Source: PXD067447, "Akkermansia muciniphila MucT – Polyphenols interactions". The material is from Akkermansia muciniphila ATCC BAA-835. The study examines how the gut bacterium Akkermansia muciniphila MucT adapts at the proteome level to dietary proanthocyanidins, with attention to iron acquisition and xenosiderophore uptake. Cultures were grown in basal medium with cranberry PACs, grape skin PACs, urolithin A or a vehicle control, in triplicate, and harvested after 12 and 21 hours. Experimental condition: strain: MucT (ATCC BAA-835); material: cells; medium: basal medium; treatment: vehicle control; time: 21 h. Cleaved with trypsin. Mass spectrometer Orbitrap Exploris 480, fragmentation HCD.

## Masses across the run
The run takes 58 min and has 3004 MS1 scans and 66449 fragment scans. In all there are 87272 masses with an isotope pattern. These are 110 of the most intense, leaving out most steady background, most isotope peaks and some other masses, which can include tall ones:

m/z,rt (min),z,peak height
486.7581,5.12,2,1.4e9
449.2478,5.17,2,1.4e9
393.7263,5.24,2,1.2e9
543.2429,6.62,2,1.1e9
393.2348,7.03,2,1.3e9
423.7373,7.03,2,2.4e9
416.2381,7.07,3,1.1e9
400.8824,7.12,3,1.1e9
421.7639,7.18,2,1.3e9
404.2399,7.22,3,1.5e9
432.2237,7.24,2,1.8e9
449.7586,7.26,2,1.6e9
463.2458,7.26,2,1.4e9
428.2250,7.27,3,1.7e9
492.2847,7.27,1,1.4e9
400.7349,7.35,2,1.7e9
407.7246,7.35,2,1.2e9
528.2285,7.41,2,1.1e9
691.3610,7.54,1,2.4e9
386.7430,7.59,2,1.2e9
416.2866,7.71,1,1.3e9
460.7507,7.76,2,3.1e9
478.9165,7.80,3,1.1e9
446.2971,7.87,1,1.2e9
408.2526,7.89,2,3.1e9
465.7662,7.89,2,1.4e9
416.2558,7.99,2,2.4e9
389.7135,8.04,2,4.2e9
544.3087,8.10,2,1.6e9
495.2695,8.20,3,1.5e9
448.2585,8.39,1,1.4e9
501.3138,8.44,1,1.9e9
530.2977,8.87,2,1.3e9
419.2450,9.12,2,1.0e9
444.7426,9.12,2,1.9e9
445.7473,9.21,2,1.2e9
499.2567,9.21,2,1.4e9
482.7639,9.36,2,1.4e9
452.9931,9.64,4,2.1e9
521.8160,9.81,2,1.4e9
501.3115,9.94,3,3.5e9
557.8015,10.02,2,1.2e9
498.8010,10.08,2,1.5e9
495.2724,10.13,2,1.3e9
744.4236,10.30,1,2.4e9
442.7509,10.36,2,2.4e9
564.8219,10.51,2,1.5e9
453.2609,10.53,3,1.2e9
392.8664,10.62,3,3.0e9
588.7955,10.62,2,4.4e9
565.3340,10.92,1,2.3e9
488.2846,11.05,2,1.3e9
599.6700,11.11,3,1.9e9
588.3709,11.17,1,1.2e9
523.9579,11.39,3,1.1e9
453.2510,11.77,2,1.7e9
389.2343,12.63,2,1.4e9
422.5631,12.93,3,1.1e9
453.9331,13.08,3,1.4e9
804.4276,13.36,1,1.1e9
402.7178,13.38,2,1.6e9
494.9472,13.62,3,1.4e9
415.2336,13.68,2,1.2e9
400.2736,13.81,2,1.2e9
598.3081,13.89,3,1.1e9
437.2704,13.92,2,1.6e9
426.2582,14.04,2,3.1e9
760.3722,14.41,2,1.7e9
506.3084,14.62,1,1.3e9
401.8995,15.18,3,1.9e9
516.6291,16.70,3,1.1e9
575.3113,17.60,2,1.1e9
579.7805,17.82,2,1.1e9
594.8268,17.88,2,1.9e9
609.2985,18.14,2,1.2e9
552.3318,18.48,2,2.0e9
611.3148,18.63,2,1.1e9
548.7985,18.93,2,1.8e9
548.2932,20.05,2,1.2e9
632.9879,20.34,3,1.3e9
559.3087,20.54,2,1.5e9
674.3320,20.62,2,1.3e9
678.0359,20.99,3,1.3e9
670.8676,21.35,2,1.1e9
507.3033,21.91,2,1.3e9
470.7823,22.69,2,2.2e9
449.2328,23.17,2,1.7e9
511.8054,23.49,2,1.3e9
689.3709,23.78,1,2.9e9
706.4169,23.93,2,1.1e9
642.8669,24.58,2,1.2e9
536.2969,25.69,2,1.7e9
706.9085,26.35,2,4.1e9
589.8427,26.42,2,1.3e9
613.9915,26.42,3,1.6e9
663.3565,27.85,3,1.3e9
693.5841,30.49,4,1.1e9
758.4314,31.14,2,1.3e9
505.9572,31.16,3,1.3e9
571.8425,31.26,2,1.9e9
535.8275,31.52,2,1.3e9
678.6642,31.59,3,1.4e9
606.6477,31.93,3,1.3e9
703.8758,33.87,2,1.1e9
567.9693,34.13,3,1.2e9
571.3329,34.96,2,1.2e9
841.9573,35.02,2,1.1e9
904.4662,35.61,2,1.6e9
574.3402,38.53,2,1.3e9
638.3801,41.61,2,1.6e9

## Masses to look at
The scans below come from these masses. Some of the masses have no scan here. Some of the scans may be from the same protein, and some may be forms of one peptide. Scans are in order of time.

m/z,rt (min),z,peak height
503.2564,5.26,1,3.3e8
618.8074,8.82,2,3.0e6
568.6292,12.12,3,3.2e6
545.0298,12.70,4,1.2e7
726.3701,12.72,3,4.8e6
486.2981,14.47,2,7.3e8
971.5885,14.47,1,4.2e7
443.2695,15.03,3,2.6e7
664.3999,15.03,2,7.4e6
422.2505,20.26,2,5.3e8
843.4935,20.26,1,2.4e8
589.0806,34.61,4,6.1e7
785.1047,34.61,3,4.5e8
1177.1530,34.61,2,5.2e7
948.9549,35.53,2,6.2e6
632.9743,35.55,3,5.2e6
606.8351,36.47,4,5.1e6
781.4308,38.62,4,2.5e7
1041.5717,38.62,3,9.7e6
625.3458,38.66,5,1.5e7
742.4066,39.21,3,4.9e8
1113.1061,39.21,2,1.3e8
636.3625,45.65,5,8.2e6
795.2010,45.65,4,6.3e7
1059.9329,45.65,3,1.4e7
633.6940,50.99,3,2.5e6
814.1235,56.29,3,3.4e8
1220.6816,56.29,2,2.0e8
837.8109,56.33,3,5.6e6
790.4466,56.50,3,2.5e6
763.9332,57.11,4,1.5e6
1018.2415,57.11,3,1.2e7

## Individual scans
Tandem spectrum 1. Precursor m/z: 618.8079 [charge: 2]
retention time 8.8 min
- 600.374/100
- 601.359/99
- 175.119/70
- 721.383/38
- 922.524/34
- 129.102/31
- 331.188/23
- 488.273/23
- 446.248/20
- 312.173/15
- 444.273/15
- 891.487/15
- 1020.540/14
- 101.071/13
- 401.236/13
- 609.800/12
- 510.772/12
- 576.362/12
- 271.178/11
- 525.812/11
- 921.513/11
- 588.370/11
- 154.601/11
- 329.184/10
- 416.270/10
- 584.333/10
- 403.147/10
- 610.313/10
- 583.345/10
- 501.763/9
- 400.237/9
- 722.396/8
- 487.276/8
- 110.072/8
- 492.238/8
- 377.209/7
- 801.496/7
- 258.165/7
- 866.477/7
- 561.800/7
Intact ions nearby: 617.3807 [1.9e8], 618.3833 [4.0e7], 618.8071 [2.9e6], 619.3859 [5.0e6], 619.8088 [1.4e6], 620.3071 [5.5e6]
Matches:
#1 DTEGITKDTTR	99%
Ion assignments:
m/z 175.119: y1
m/z 377.209: y3
m/z 492.238: y4
m/z 721.383: y6
m/z 891.487: y8
m/z 446.248: y8(2+)
m/z 1020.540: y9
m/z 510.772: y9(2+)
m/z 403.147: b4
m/z 501.763: y9-H2O(2+)
m/z 609.800: prec-H2O(2+)

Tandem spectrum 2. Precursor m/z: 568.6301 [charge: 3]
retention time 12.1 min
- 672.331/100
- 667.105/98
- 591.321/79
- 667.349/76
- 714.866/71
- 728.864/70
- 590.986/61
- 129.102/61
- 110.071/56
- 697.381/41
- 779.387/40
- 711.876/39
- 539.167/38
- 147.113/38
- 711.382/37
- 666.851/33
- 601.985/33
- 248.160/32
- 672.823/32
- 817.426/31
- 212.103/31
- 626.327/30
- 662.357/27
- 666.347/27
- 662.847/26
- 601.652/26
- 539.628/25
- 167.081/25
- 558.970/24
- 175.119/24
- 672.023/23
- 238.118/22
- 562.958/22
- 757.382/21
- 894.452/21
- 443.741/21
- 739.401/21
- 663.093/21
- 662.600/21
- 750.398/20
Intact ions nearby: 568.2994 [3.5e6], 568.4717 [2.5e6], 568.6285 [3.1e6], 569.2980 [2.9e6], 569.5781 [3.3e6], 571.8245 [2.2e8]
Matches:
#1 RMPVTAERDTEGITK	60%
Ion assignments:
m/z 147.113: y1
m/z 248.160: y2
m/z 728.864: b13(2+)
m/z 779.387: b14(2+)
m/z 129.102: y1-H2O
m/z 562.958: prec-NH3(3+)

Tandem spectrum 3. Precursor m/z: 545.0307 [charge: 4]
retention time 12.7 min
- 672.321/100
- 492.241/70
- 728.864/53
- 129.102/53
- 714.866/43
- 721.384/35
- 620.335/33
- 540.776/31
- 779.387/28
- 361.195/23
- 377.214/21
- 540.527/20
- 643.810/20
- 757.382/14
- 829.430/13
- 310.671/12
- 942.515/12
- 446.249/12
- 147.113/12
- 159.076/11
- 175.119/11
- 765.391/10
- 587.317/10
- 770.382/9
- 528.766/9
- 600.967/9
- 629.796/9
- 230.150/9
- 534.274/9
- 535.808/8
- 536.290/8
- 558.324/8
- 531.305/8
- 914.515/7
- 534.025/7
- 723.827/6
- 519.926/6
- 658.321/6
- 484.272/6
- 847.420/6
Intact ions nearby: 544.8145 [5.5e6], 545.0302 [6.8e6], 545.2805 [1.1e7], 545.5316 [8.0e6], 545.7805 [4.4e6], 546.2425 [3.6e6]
Compared with scan 1, the neutral mass is about 940.49 Da heavier. Recurring here: scan 1's y1, y3, y4, y6 and y8(2+).
Matches:
#1 RMPVTAERDTEGITKDTTR	99%
Ion assignments:
m/z 175.119: y1
m/z 377.214: y3
m/z 492.241: y4
m/z 620.335: y5
m/z 310.671: y5(2+)
m/z 721.384: y6
m/z 361.195: y6(2+)
m/z 446.249: y8(2+)
m/z 847.420: y15(2+)
m/z 484.272: b4
m/z 528.766: b9(2+)
m/z 643.810: b11(2+)
m/z 672.321: b12(2+)
m/z 728.864: b13(2+)
m/z 779.387: b14(2+)
m/z 519.926: b14(3+)
m/z 600.967: b16(3+)
m/z 770.382: b14-H2O(2+)
m/z 540.527: prec-H2O(4+)
m/z 540.776: prec-NH3(4+)
m/z 230.150: int TK

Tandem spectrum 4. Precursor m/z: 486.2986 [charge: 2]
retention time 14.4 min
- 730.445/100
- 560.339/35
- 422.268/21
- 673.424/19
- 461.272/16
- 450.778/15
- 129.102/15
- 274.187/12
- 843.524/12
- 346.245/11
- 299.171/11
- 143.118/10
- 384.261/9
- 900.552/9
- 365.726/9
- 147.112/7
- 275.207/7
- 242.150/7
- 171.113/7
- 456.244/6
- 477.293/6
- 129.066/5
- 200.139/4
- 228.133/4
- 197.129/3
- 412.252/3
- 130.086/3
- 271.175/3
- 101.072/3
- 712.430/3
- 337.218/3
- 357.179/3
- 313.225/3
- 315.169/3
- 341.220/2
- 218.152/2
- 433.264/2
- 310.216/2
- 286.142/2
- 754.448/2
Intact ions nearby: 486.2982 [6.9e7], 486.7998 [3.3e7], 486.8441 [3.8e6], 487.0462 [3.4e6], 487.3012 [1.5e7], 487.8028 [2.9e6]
Matches:
#1 AGLGLVDAKK	99%
Ion assignments:
m/z 147.112: y1
m/z 275.207: y2
m/z 346.245: y3
m/z 461.272: y4
m/z 560.339: y5
m/z 673.424: y6
m/z 337.218: y6(2+)
m/z 730.445: y7
m/z 365.726: y7(2+)
m/z 843.524: y8
m/z 422.268: y8(2+)
m/z 900.552: y9
m/z 450.778: y9(2+)
m/z 129.066: b2
m/z 242.150: b3
m/z 299.171: b4
m/z 412.252: b5
m/z 129.102: y1-H2O
m/z 130.086: y1-NH3
m/z 712.430: y7-H2O
m/z 101.072: a2
m/z 271.175: a4
m/z 384.261: a5
m/z 477.293: prec-H2O(2+)
m/z 143.118: int GL-CO
m/z 171.113: int GL
m/z 200.139: int AK
m/z 228.133: int GLG
m/z 341.220: int GLGL

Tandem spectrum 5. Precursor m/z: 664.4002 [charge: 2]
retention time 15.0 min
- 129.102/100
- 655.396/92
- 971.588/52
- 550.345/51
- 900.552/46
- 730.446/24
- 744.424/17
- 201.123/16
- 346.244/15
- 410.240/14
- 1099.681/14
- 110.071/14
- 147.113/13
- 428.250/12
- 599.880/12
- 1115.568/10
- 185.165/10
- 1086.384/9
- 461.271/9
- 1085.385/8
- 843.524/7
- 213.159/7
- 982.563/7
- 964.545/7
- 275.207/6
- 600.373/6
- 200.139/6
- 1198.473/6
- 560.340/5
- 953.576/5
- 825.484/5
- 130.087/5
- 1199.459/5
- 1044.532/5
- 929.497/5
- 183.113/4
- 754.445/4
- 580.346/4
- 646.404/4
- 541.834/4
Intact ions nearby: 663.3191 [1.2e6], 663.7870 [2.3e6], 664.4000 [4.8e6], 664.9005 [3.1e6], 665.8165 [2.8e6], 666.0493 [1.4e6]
Compared with scan 4, the neutral mass is about 356.20 Da heavier. The peaks in common include scan 4's y1, y2, y3, y4, y5, y7, y8 and y9.
Matches:
#1 EVKAGLGLVDAKK	99%
Ion assignments:
m/z 147.113: y1
m/z 275.207: y2
m/z 346.244: y3
m/z 461.271: y4
m/z 560.340: y5
m/z 730.446: y7
m/z 843.524: y8
m/z 900.552: y9
m/z 971.588: y10
m/z 1099.681: y11
m/z 550.345: y11(2+)
m/z 599.880: y12(2+)
m/z 428.250: b4
m/z 982.563: b10
m/z 129.102: y1-H2O
m/z 130.087: y1-NH3
m/z 953.576: y10-H2O
m/z 541.834: y11-NH3(2+)
m/z 410.240: b4-H2O
m/z 580.346: b6-H2O
m/z 964.545: b10-H2O
m/z 201.123: a2
m/z 655.396: prec-H2O(2+)
m/z 185.165: int LV-CO
m/z 200.139: int KA
m/z 213.159: int LV

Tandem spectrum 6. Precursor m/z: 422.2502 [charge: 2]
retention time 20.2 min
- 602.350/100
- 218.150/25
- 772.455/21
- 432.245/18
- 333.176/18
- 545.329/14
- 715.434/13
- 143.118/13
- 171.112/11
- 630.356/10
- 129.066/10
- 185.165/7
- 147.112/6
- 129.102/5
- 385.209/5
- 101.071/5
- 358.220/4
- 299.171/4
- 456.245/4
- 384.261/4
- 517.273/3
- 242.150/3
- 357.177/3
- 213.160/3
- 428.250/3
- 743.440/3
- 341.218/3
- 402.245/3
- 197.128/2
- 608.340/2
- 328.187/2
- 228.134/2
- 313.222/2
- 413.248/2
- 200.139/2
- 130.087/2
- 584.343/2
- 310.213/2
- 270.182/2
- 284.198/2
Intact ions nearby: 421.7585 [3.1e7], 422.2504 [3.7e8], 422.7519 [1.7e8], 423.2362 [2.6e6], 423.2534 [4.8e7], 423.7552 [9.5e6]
Relative to scan 4, the neutral mass is about 128.10 Da lighter. Shared peaks include that scan's b2, b3, b4 and y1. Shifted by that mass: that scan's y3 to 218.150 (y2 here), y4 to 333.176 (y3 here), y5 to 432.245 (y4 here), y6 to 545.329 (y5 here), y7 to 602.350 (y6 here).
Matches:
#1 AGLGLVDAK	99%
Ion assignments:
m/z 147.112: y1
m/z 218.150: y2
m/z 333.176: y3
m/z 432.245: y4
m/z 545.329: y5
m/z 602.350: y6
m/z 715.434: y7
m/z 358.220: y7(2+)
m/z 772.455: y8
m/z 129.066: b2
m/z 242.150: b3
m/z 299.171: b4
m/z 129.102: y1-H2O
m/z 130.087: y1-NH3
m/z 200.139: y2-H2O
m/z 584.343: y6-H2O
m/z 608.340: b7-H2O
m/z 101.071: a2
m/z 413.248: prec-H2O(2+)
m/z 143.118: int GL-CO
m/z 171.112: int GL
m/z 228.134: int GLG
m/z 270.182: int GLV
m/z 284.198: int LGL
m/z 328.187: int LVD
m/z 341.218: int GLGL
m/z 385.209: int GLVD
Likely interfering peptide: VLLDVQR/2 at m/z 421.76, with b2 213.160, y3 402.245, y4 517.273, y5 630.356, y6 743.440

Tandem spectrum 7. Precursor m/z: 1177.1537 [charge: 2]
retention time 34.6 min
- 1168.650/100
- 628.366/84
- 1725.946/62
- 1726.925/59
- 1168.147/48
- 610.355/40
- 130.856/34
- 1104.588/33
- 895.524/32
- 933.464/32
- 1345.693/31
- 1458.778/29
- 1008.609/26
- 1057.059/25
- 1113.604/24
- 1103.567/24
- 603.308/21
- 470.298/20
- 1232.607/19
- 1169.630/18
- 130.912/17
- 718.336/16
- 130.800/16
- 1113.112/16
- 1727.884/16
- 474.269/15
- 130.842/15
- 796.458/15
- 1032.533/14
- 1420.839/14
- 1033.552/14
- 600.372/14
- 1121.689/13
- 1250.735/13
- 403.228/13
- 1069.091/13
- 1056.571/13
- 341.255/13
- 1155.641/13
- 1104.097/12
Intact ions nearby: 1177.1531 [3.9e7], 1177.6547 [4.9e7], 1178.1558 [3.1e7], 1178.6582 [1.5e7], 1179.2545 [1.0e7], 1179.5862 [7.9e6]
Matches:
#1 KLVEGTPAVILEAVSKDEANAAK	99%
Ion assignments:
m/z 403.228: y4
m/z 474.269: y5
m/z 603.308: y6
m/z 718.336: y7
m/z 933.464: y9
m/z 1032.533: y10
m/z 1103.567: y11
m/z 1232.607: y12
m/z 1345.693: y13
m/z 1458.778: y14
m/z 1725.946: y17
m/z 1056.571: y21(2+)
m/z 1113.112: y22(2+)
m/z 341.255: b3
m/z 470.298: b4
m/z 628.366: b6
m/z 796.458: b8
m/z 895.524: b9
m/z 1008.609: b10
m/z 1121.689: b11
m/z 1250.735: b12
m/z 1420.839: b14
m/z 1104.097: b22(2+)
m/z 1104.588: y22-NH3(2+)
m/z 610.355: b6-H2O
m/z 600.372: a6
m/z 1168.147: prec-H2O(2+)
m/z 1168.650: prec-H2O(2+) isotope

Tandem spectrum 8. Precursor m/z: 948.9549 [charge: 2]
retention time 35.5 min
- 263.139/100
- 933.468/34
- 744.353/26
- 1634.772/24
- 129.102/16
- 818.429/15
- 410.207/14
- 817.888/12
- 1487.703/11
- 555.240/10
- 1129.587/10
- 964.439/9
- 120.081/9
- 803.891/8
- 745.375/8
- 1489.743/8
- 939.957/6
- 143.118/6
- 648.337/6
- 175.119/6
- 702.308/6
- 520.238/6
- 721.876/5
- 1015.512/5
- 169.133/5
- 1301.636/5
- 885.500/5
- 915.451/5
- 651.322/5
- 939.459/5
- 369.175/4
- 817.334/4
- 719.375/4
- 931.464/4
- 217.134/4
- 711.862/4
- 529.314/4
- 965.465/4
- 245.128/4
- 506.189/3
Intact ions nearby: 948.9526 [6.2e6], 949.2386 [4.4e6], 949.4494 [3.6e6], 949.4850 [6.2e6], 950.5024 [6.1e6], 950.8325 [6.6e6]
Matches:
#1 KFEDKAVDPVGDADFPF	99%
Ion assignments:
m/z 263.139: y2
m/z 410.207: y3
m/z 964.439: y9
m/z 520.238: b4
m/z 648.337: b5
m/z 719.375: b6
m/z 933.468: b8
m/z 1129.587: b10
m/z 1301.636: b12
m/z 651.322: b12(2+)
m/z 1487.703: b14
m/z 744.353: b14(2+)
m/z 1634.772: b15
m/z 817.888: b15(2+)
m/z 245.128: y2-H2O
m/z 915.451: b8-H2O
m/z 939.957: prec-H2O(2+)
m/z 369.175: int DPVG
m/z 555.240: int PVGDAD
m/z 120.081: imm F

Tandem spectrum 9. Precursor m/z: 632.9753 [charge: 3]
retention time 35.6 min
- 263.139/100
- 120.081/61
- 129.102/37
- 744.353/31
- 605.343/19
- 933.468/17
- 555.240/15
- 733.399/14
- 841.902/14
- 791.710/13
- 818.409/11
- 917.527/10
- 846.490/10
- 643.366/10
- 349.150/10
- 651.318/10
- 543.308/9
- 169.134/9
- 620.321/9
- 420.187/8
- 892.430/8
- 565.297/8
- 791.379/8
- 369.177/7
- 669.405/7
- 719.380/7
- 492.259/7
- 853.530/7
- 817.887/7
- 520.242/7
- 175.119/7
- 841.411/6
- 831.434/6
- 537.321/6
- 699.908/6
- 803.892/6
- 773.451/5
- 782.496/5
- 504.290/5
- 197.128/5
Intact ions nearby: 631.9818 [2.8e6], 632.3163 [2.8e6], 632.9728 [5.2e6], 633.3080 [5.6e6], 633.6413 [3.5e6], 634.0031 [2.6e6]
The same neutral mass as scan 8, in a different charge state and at about the same time. The peaks in common include scan 8's b4, b8, b12(2+), b14(2+), b15(2+) and y2.
Matches:
#1 KFEDKAVDPVGDADFPF	90%
Ion assignments:
m/z 263.139: y2
m/z 520.242: b4
m/z 933.468: b8
m/z 565.297: b10(2+)
m/z 651.318: b12(2+)
m/z 744.353: b14(2+)
m/z 817.887: b15(2+)
m/z 169.134: int PV-CO
m/z 197.128: int PV
m/z 369.177: int DPVG
m/z 555.240: int PVGDAD
m/z 120.081: imm F

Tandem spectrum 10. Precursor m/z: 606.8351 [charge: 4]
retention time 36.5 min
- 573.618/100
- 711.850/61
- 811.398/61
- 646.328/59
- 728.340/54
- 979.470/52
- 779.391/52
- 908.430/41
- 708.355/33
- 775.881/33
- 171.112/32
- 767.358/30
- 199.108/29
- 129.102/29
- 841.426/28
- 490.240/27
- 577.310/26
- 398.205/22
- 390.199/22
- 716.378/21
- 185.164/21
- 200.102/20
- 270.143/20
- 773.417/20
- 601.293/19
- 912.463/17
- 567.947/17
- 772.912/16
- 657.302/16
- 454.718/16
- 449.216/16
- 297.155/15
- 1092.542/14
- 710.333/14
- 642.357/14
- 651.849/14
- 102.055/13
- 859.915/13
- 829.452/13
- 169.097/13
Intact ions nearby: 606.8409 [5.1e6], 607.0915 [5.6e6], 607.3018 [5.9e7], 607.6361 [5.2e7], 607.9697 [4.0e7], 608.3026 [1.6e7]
Matches:
#1 LVEGTPAVILEAVSKDEANAAKAK	60%
Ion assignments:
m/z 651.849: y13(2+)
m/z 772.912: y15(2+)
m/z 829.452: y16(2+)
m/z 642.357: y19(3+)
m/z 129.102: y1-H2O
m/z 185.164: a2
m/z 102.055: imm E
m/z 773.417: y15(2+) isotope
Likely interfering peptide: TPAQMGAALAEAMKNKGM/3 at m/z 607.30, with b2 199.108, b3 270.143, y4 449.216, y5 577.310, b7 657.302, y8 908.430, y10 1092.542

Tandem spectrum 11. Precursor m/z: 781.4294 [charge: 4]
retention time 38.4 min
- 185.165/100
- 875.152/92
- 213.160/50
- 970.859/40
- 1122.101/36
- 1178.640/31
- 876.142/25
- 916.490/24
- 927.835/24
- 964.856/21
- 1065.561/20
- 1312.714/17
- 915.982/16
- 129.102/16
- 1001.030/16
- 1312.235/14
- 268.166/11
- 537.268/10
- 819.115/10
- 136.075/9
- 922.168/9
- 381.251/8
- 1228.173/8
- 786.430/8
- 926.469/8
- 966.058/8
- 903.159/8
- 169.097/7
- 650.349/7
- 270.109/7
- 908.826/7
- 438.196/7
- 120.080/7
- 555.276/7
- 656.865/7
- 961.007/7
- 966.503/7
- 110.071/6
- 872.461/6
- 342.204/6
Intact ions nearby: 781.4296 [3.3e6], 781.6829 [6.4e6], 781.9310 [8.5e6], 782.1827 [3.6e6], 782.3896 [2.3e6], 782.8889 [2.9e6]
Matches:
#1 LVEGTPAVILEAVSKDEANAAKAKLEEAGAK	90%
Ion assignments:
m/z 872.461: y17(2+)
m/z 915.982: y18(2+)
m/z 1001.030: y20(2+)
m/z 1065.561: y21(2+)
m/z 1122.101: y22(2+)
m/z 1178.640: y23(2+)
m/z 1228.173: y24(2+)
m/z 819.115: y24(3+)
m/z 1312.235: y26(2+)
m/z 875.152: y26(3+)
m/z 908.826: y27(3+)
m/z 927.835: y28(3+)
m/z 970.859: y29(3+)
m/z 213.160: b2
m/z 342.204: b3
m/z 129.102: y1-H2O
m/z 650.349: b7-H2O
m/z 185.165: a2
m/z 169.097: int PA
m/z 268.166: int PAV
m/z 381.251: int PAVI
m/z 916.490: y18(2+) isotope

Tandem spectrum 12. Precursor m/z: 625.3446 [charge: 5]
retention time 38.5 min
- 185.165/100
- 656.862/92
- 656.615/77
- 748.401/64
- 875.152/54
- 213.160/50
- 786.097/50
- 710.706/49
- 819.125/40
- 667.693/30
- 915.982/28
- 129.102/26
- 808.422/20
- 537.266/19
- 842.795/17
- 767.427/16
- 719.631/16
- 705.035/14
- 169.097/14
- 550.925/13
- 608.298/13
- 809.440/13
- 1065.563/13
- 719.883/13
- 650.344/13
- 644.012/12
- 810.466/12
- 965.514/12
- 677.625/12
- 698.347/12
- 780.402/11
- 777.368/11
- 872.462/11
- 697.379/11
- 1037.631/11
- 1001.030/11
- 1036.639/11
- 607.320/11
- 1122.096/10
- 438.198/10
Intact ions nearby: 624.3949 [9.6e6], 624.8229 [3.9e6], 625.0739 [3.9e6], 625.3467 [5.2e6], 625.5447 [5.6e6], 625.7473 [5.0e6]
Same neutral mass as scan 11, at another charge and at about the same time. Recurring here: that scan's b2, y17(2+), y18(2+), y20(2+), y21(2+), y22(2+), y24(3+) and y26(3+).
Matches:
#1 LVEGTPAVILEAVSKDEANAAKAKLEEAGAK	90%
Ion assignments:
m/z 808.422: y16(2+)
m/z 872.462: y17(2+)
m/z 915.982: y18(2+)
m/z 965.514: y19(2+)
m/z 644.012: y19(3+)
m/z 1001.030: y20(2+)
m/z 667.693: y20(3+)
m/z 1065.563: y21(2+)
m/z 710.706: y21(3+)
m/z 1122.096: y22(2+)
m/z 748.401: y22(3+)
m/z 786.097: y23(3+)
m/z 819.125: y24(3+)
m/z 842.795: y25(3+)
m/z 875.152: y26(3+)
m/z 213.160: b2
m/z 767.427: b8
m/z 129.102: y1-H2O
m/z 650.344: b7-H2O
m/z 185.165: a2
m/z 169.097: int PA

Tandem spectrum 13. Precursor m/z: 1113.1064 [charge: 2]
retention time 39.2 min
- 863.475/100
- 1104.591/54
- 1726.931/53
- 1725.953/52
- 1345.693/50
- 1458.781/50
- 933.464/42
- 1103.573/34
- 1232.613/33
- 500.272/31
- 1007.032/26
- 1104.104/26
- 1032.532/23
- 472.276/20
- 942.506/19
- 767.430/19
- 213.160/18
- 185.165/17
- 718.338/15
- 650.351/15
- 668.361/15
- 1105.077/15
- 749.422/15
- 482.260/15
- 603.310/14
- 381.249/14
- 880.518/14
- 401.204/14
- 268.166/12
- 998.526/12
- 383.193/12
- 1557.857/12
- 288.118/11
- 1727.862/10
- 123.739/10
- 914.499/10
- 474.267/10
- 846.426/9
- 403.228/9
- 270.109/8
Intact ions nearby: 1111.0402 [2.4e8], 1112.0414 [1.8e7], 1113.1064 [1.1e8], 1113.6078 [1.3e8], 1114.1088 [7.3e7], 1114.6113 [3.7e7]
Against scan 7, the neutral mass is about 128.09 Da lighter. Shared peaks include that scan's y7, y9, y10, y11, y12, y13, y14 and y17. Moved by the same mass: scan 7's b3 to 213.160 (b2 here), b6 to 500.272 (b5 here), b8 to 668.361 (b7 here), b9 to 767.430 (b8 here), b10 to 880.518 (b9 here).
Matches:
#1 LVEGTPAVILEAVSKDEANAAK	99%
Ion assignments:
m/z 403.228: y4
m/z 474.267: y5
m/z 603.310: y6
m/z 718.338: y7
m/z 846.426: y8
m/z 933.464: y9
m/z 1032.532: y10
m/z 1103.573: y11
m/z 1232.613: y12
m/z 1345.693: y13
m/z 1458.781: y14
m/z 1557.857: y15
m/z 1725.953: y17
m/z 863.475: y17(2+)
m/z 942.506: y19(2+)
m/z 1007.032: y20(2+)
m/z 213.160: b2
m/z 500.272: b5
m/z 668.361: b7
m/z 767.430: b8
m/z 880.518: b9
m/z 998.526: y20-NH3(2+)
m/z 482.260: b5-H2O
m/z 650.351: b7-H2O
m/z 749.422: b8-H2O
m/z 185.165: a2
m/z 472.276: a5
m/z 1104.104: prec-H2O(2+)
m/z 1104.591: prec-NH3(2+)
m/z 268.166: int PAV
m/z 270.109: int EGT-H2O
m/z 288.118: int EGT
m/z 381.249: int PAVI

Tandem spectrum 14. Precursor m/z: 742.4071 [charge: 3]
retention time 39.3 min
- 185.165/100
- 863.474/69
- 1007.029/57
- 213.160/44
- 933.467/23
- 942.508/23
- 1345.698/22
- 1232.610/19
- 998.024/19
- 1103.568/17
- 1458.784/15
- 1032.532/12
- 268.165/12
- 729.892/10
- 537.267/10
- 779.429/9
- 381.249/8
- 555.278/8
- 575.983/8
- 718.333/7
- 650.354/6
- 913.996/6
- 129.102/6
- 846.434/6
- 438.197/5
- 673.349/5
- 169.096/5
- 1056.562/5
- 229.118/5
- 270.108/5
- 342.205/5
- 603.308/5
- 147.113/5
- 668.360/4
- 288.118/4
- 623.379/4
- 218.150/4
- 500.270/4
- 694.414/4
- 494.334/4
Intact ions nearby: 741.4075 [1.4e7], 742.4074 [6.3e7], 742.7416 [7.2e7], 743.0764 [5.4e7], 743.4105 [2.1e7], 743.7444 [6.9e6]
Same neutral mass as scan 13, in a different charge state and at about the same time. Recurring here: that scan's y10, y11, y12, y13, y14, y17(2+), y19(2+) and y20(2+).
Matches:
#1 LVEGTPAVILEAVSKDEANAAK	99%
Ion assignments:
m/z 147.113: y1
m/z 218.150: y2
m/z 603.308: y6
m/z 718.333: y7
m/z 846.434: y8
m/z 933.467: y9
m/z 1032.532: y10
m/z 1103.568: y11
m/z 1232.610: y12
m/z 1345.698: y13
m/z 673.349: y13(2+)
m/z 1458.784: y14
m/z 729.892: y14(2+)
m/z 779.429: y15(2+)
m/z 863.474: y17(2+)
m/z 913.996: y18(2+)
m/z 942.508: y19(2+)
m/z 1007.029: y20(2+)
m/z 1056.562: y21(2+)
m/z 213.160: b2
m/z 342.205: b3
m/z 500.270: b5
m/z 668.360: b7
m/z 129.102: y1-H2O
m/z 998.024: y20-H2O(2+)
m/z 650.354: b7-H2O
m/z 185.165: a2
m/z 169.096: int PA
m/z 229.118: int VE
m/z 268.165: int PAV
m/z 270.108: int EGT-H2O
m/z 288.118: int EGT
m/z 381.249: int PAVI
m/z 494.334: int PAVIL
m/z 623.379: int PAVILE

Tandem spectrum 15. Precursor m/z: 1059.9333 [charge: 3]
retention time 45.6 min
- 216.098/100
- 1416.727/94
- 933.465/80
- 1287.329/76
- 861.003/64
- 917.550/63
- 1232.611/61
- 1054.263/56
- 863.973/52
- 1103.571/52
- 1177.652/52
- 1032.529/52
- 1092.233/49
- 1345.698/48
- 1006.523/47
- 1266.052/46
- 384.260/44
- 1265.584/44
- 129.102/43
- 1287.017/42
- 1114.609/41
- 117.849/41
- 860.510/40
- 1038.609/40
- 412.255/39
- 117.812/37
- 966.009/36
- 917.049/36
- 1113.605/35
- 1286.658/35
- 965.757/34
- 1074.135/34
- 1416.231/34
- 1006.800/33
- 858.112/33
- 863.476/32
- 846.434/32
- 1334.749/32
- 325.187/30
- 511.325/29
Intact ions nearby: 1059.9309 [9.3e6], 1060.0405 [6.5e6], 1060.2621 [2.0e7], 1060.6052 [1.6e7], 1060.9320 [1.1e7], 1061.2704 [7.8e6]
Relative to scan 7, this peptide measures about 824.49 Da heavier. Shared peaks include that scan's y9, y10, y11, y12 and y13.
Matches:
#1 AGLGLVDAKKLVEGTPAVILEAVSKDEANAAK	90%
Ion assignments:
m/z 846.434: y8
m/z 933.465: y9
m/z 1032.529: y10
m/z 1103.571: y11
m/z 1232.611: y12
m/z 1345.698: y13
m/z 863.476: y17(2+)
m/z 412.255: b5
m/z 511.325: b6
m/z 860.510: b18(2+)
m/z 917.049: b19(2+)
m/z 129.102: y1-H2O
m/z 384.260: a5
m/z 1054.263: prec-NH3(3+)
m/z 863.973: y17(2+) isotope
m/z 917.550: b19(2+) isotope

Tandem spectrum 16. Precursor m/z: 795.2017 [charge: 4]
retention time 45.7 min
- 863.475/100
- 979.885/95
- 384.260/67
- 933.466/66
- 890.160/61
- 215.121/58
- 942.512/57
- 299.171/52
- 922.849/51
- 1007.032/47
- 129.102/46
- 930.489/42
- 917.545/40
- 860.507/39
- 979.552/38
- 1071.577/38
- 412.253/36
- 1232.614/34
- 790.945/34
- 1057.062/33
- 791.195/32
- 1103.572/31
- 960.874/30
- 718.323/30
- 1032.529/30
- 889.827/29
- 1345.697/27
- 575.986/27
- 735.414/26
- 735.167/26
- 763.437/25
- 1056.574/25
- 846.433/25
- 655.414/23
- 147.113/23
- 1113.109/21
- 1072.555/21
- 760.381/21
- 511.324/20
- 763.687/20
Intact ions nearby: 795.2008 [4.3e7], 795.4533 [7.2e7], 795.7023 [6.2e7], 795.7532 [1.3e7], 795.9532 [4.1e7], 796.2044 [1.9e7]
Same neutral mass as scan 15, at another charge and at about the same time. Recurring here: scan 15's b18(2+), y8, y9, y10, y11, y12, y13 and y17(2+).
Matches:
#1 AGLGLVDAKKLVEGTPAVILEAVSKDEANAAK	99%
Ion assignments:
m/z 147.113: y1
m/z 846.433: y8
m/z 933.466: y9
m/z 1032.529: y10
m/z 1103.572: y11
m/z 1232.614: y12
m/z 1345.697: y13
m/z 863.475: y17(2+)
m/z 575.986: y17(3+)
m/z 942.512: y19(2+)
m/z 1007.032: y20(2+)
m/z 1056.574: y21(2+)
m/z 1113.109: y22(2+)
m/z 889.827: y26(3+)
m/z 922.849: y27(3+)
m/z 979.552: y29(3+)
m/z 299.171: b4
m/z 412.253: b5
m/z 511.324: b6
m/z 860.507: b18(2+)
m/z 129.102: y1-H2O
m/z 384.260: a5
m/z 790.945: prec-NH3(4+)
m/z 791.195: prec-NH3(4+) isotope
m/z 890.160: y26(3+) isotope
m/z 979.885: y29(3+) isotope

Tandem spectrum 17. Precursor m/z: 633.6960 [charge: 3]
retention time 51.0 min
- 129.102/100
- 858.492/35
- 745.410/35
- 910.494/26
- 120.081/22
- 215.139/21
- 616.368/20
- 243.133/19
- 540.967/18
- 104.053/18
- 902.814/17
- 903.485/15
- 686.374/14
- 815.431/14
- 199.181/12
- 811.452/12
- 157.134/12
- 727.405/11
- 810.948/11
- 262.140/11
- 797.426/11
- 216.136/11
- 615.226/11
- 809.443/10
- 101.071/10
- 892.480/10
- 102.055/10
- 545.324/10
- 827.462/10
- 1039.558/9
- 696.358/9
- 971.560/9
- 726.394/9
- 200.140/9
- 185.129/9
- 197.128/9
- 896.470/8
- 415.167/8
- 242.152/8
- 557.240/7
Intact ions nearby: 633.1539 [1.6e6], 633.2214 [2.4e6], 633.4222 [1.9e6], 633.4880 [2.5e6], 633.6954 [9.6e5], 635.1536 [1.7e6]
Matches:
#1 IAEELGTLTILEAADLVK	90%
Ion assignments:
m/z 545.324: y5
m/z 616.368: y6
m/z 745.410: y7
m/z 858.492: y8
m/z 185.129: b2
m/z 827.462: b8
m/z 129.102: y1-H2O
m/z 727.405: y7-H2O
m/z 696.358: b7-H2O
m/z 809.443: b8-H2O
m/z 910.494: b9-H2O
m/z 157.134: a2
m/z 102.055: imm E

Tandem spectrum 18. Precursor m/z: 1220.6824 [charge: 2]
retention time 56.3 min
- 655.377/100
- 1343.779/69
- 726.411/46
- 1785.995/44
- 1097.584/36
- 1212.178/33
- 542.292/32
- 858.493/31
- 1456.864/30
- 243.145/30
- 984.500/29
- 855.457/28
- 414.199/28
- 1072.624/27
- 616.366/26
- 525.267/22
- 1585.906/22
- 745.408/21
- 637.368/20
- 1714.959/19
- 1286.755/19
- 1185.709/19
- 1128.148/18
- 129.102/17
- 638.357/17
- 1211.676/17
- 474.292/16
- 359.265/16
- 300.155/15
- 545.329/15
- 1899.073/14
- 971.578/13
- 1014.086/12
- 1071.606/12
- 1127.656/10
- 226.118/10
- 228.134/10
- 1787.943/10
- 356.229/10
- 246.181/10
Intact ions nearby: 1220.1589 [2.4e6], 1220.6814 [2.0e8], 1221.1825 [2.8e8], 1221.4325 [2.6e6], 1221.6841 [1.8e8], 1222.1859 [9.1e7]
Relative to scan 17, the neutral mass is about 541.28 Da heavier. Recurring here: that scan's y5, y6, y7 and y8. Moved by the same mass: that scan's b2 to 726.411 (b7 here).
Matches:
#1 ADINKIAEELGTLTILEAADLVK	99%
Ion assignments:
m/z 246.181: y2
m/z 359.265: y3
m/z 474.292: y4
m/z 545.329: y5
m/z 616.366: y6
m/z 745.408: y7
m/z 858.493: y8
m/z 971.578: y9
m/z 1072.624: y10
m/z 1185.709: y11
m/z 1286.755: y12
m/z 1343.779: y13
m/z 1456.864: y14
m/z 1585.906: y15
m/z 1714.959: y16
m/z 1785.995: y17
m/z 1899.073: y18
m/z 1014.086: y19(2+)
m/z 1127.656: y21(2+)
m/z 300.155: b3
m/z 414.199: b4
m/z 542.292: b5
m/z 655.377: b6
m/z 726.411: b7
m/z 855.457: b8
m/z 984.500: b9
m/z 1097.584: b10
m/z 129.102: y1-H2O
m/z 525.267: b5-NH3
m/z 637.368: b6-H2O
m/z 638.357: b6-NH3
m/z 1211.676: prec-H2O(2+)
m/z 1212.178: prec-NH3(2+)
m/z 228.134: int IN
m/z 243.145: int NK
m/z 356.229: int INK
m/z 1128.148: y21(2+) isotope

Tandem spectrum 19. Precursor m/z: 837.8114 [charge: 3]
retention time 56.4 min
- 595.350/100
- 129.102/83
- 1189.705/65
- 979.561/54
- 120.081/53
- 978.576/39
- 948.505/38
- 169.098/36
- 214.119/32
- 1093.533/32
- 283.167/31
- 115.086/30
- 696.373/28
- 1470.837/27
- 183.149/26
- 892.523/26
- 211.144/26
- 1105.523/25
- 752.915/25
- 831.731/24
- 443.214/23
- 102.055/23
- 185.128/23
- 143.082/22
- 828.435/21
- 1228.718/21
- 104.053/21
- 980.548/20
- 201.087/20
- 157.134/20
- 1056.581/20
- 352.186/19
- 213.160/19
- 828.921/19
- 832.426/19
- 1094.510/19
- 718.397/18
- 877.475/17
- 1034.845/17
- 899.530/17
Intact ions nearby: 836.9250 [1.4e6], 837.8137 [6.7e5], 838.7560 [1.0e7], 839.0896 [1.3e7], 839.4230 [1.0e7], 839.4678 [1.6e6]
Compared with scan 17, this peptide measures about 612.35 Da heavier. Shared peaks include that scan's b2. Moved by the same mass: that scan's y6 to 1228.718 (y11 here), y8 to 1470.837 (y13 here).
Matches:
#1 IAEELGTLTILEAADLVKLLEEK	90%
Ion assignments:
m/z 1228.718: y11
m/z 1470.837: y13
m/z 899.530: y16(2+)
m/z 978.576: y18(2+)
m/z 185.128: b2
m/z 443.214: b4
m/z 129.102: y1-H2O
m/z 157.134: a2
m/z 102.055: imm E

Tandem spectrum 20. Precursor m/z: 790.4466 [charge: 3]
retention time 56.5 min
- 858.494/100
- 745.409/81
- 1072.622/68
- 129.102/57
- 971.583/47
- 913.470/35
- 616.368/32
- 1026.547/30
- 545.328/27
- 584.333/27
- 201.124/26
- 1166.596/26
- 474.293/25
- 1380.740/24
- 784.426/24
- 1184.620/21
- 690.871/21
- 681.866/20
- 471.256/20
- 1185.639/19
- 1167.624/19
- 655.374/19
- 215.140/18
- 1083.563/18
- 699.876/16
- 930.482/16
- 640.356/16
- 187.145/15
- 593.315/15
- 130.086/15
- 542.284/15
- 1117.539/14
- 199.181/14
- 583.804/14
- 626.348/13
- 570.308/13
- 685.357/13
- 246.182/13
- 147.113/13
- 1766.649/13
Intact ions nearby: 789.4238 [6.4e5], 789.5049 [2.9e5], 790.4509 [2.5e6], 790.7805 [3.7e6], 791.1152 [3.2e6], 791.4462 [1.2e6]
Relative to scan 18, this peptide measures about 71.03 Da lighter. Shared peaks include that scan's y2, y4, y5, y6, y7, y8, y9 and y10. Moved by the same mass: scan 18's b5 to 471.256 (b4 here), b6 to 584.333 (b5 here), b7 to 655.374 (b6 here), b8 to 784.426 (b7 here), b9 to 913.470 (b8 here).
Matches:
#1 DINKIAEELGTLTILEAADLVK	99%
Ion assignments:
m/z 147.113: y1
m/z 246.182: y2
m/z 474.293: y4
m/z 545.328: y5
m/z 616.368: y6
m/z 745.409: y7
m/z 858.494: y8
m/z 971.583: y9
m/z 1072.622: y10
m/z 471.256: b4
m/z 584.333: b5
m/z 655.374: b6
m/z 784.426: b7
m/z 913.470: b8
m/z 1026.547: b9
m/z 1083.563: b10
m/z 542.284: b10(2+)
m/z 1184.620: b11
m/z 699.876: b13(2+)
m/z 129.102: y1-H2O
m/z 130.086: y1-NH3
m/z 1166.596: b11-H2O
m/z 583.804: b11-H2O(2+)
m/z 640.356: b12-H2O(2+)
m/z 1380.740: b13-H2O
m/z 690.871: b13-H2O(2+)
m/z 201.124: a2
m/z 187.145: int TL-CO
m/z 215.140: int TL

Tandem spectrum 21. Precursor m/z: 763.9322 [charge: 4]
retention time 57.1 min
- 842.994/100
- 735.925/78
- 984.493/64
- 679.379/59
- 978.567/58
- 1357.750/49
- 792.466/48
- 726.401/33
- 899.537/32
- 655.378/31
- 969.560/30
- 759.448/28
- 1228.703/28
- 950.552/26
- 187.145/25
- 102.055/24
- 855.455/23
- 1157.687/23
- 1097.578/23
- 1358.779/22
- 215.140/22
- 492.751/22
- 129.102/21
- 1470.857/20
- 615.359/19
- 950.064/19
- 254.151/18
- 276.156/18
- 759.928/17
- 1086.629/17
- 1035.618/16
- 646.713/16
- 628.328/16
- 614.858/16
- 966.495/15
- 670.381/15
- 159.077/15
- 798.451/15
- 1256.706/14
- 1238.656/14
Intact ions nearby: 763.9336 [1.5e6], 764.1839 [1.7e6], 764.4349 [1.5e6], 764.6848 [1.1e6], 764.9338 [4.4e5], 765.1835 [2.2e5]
Compared with scan 19, the neutral mass is about 541.29 Da heavier. Shared peaks include scan 19's y11, y13, y16(2+) and y18(2+). Moved by the same mass: scan 19's b2 to 726.401 (b7 here), b4 to 984.493 (b9 here).
Matches:
#1 ADINKIAEELGTLTILEAADLVKLLEEK	99%
Ion assignments:
m/z 276.156: y2
m/z 759.448: y6
m/z 1086.629: y9
m/z 1157.687: y10
m/z 1228.703: y11
m/z 614.858: y11(2+)
m/z 1357.750: y12
m/z 679.379: y12(2+)
m/z 1470.857: y13
m/z 735.925: y13(2+)
m/z 792.466: y14(2+)
m/z 842.994: y15(2+)
m/z 899.537: y16(2+)
m/z 950.064: y17(2+)
m/z 978.567: y18(2+)
m/z 655.378: b6
m/z 726.401: b7
m/z 855.455: b8
m/z 984.493: b9
m/z 492.751: b9(2+)
m/z 1097.578: b10
m/z 628.328: b12(2+)
m/z 129.102: y1-H2O
m/z 670.381: y12-H2O(2+)
m/z 969.560: y18-H2O(2+)
m/z 966.495: b9-H2O
m/z 159.077: a2
m/z 187.145: int TL-CO
m/z 215.140: int TL
m/z 102.055: imm E
m/z 615.359: y11(2+) isotope

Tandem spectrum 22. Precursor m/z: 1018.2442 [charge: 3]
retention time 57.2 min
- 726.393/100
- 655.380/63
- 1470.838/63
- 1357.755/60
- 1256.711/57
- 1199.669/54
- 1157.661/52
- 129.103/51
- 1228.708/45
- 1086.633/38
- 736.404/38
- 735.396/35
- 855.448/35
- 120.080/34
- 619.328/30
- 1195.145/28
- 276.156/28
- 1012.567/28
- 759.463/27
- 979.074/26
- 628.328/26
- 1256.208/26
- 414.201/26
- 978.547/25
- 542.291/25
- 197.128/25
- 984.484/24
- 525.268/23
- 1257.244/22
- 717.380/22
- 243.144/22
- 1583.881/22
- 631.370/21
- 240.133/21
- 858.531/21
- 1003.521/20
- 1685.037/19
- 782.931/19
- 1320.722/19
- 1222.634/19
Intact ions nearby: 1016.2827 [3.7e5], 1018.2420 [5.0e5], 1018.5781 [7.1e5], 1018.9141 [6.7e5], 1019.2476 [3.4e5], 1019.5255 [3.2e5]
Same neutral mass as scan 21, at another charge and at about the same time. Recurring here: that scan's b12(2+), y2, y6, y9, y11, y12, y13 and y18(2+).
Matches:
#1 ADINKIAEELGTLTILEAADLVKLLEEK	99%
Ion assignments:
m/z 276.156: y2
m/z 631.370: y5
m/z 759.463: y6
m/z 858.531: y7
m/z 1086.633: y9
m/z 1157.661: y10
m/z 1228.708: y11
m/z 1357.755: y12
m/z 1470.838: y13
m/z 978.547: y18(2+)
m/z 1199.669: y22(2+)
m/z 1256.208: y23(2+)
m/z 414.201: b4
m/z 542.291: b5
m/z 655.380: b6
m/z 855.448: b8
m/z 984.484: b9
m/z 628.328: b12(2+)
m/z 735.396: b14(2+)
m/z 129.103: y1-H2O
m/z 525.268: b5-NH3
m/z 619.328: b12-H2O(2+)
m/z 726.393: b14-H2O(2+)
m/z 782.931: b15-H2O(2+)
m/z 1012.567: prec-NH3(3+)
m/z 243.144: int NK
m/z 1256.711: y23(2+) isotope

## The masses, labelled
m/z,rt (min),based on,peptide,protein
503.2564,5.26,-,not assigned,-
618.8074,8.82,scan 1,DTEGITKDTTR,4Fe-4S ferredoxin iron-sulfur binding domain protein (B2UQQ9)
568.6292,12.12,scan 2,RMPVTAERDTEGITK (uncertain),"4Fe-4S ferredoxin iron-sulfur binding domain protein (B2UQQ9), if the peptide is right"
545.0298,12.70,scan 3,RMPVTAERDTEGITKDTTR,4Fe-4S ferredoxin iron-sulfur binding domain protein (B2UQQ9)
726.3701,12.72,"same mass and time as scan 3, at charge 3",RMPVTAERDTEGITKDTTR,4Fe-4S ferredoxin iron-sulfur binding domain protein (B2UQQ9)
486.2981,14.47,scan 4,AGLGLVDAKK,rplL
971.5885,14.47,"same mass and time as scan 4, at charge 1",AGLGLVDAKK,rplL
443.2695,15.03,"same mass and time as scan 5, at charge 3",EVKAGLGLVDAKK,rplL
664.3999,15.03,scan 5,EVKAGLGLVDAKK,rplL
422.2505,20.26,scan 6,AGLGLVDAK,rplL
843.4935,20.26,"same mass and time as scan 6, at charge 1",AGLGLVDAK,rplL
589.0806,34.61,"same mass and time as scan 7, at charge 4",KLVEGTPAVILEAVSKDEANAAK,rplL
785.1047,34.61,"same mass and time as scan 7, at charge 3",KLVEGTPAVILEAVSKDEANAAK,rplL
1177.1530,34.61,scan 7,KLVEGTPAVILEAVSKDEANAAK,rplL
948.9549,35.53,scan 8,KFEDKAVDPVGDADFPF,4Fe-4S ferredoxin iron-sulfur binding domain protein (B2UQQ9)
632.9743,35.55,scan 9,KFEDKAVDPVGDADFPF,4Fe-4S ferredoxin iron-sulfur binding domain protein (B2UQQ9)
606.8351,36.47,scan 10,LVEGTPAVILEAVSKDEANAAKAK (uncertain),"rplL, if the peptide is right"
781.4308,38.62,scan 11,LVEGTPAVILEAVSKDEANAAKAKLEEAGAK,rplL
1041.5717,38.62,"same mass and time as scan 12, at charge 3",LVEGTPAVILEAVSKDEANAAKAKLEEAGAK,rplL
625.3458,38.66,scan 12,LVEGTPAVILEAVSKDEANAAKAKLEEAGAK,rplL
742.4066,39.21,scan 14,LVEGTPAVILEAVSKDEANAAK,rplL
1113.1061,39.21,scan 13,LVEGTPAVILEAVSKDEANAAK,rplL
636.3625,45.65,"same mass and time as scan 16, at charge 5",AGLGLVDAKKLVEGTPAVILEAVSKDEANAAK,rplL
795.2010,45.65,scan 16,AGLGLVDAKKLVEGTPAVILEAVSKDEANAAK,rplL
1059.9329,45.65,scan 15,AGLGLVDAKKLVEGTPAVILEAVSKDEANAAK,rplL
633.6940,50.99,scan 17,IAEELGTLTILEAADLVK,rplL
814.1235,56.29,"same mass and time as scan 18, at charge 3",ADINKIAEELGTLTILEAADLVK,rplL
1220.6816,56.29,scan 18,ADINKIAEELGTLTILEAADLVK,rplL
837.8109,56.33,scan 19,IAEELGTLTILEAADLVKLLEEK,rplL
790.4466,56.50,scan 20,DINKIAEELGTLTILEAADLVK,rplL
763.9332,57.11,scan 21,ADINKIAEELGTLTILEAADLVKLLEEK,rplL
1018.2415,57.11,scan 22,ADINKIAEELGTLTILEAADLVKLLEEK,rplL

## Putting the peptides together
- Scans 1, 3, 8 and 9: 3 peptides of 4Fe-4S ferredoxin iron-sulfur binding domain protein (Amuc_0962, B2UQQ9). These scans cover residues 439-457 and 572-588 of its 588 residues. Scan 2 may belong here too.
- Scans 4, 5, 6, 7, 11, 12, 13, 14, 15, 16, 17, 18, 19, 20, 21 and 22: 12 peptides of Large ribosomal subunit protein bL12 (rplL, B2UQY3). These scans cover residues 2-29 and 77-120 of its 124 residues. Scan 10 may belong here too.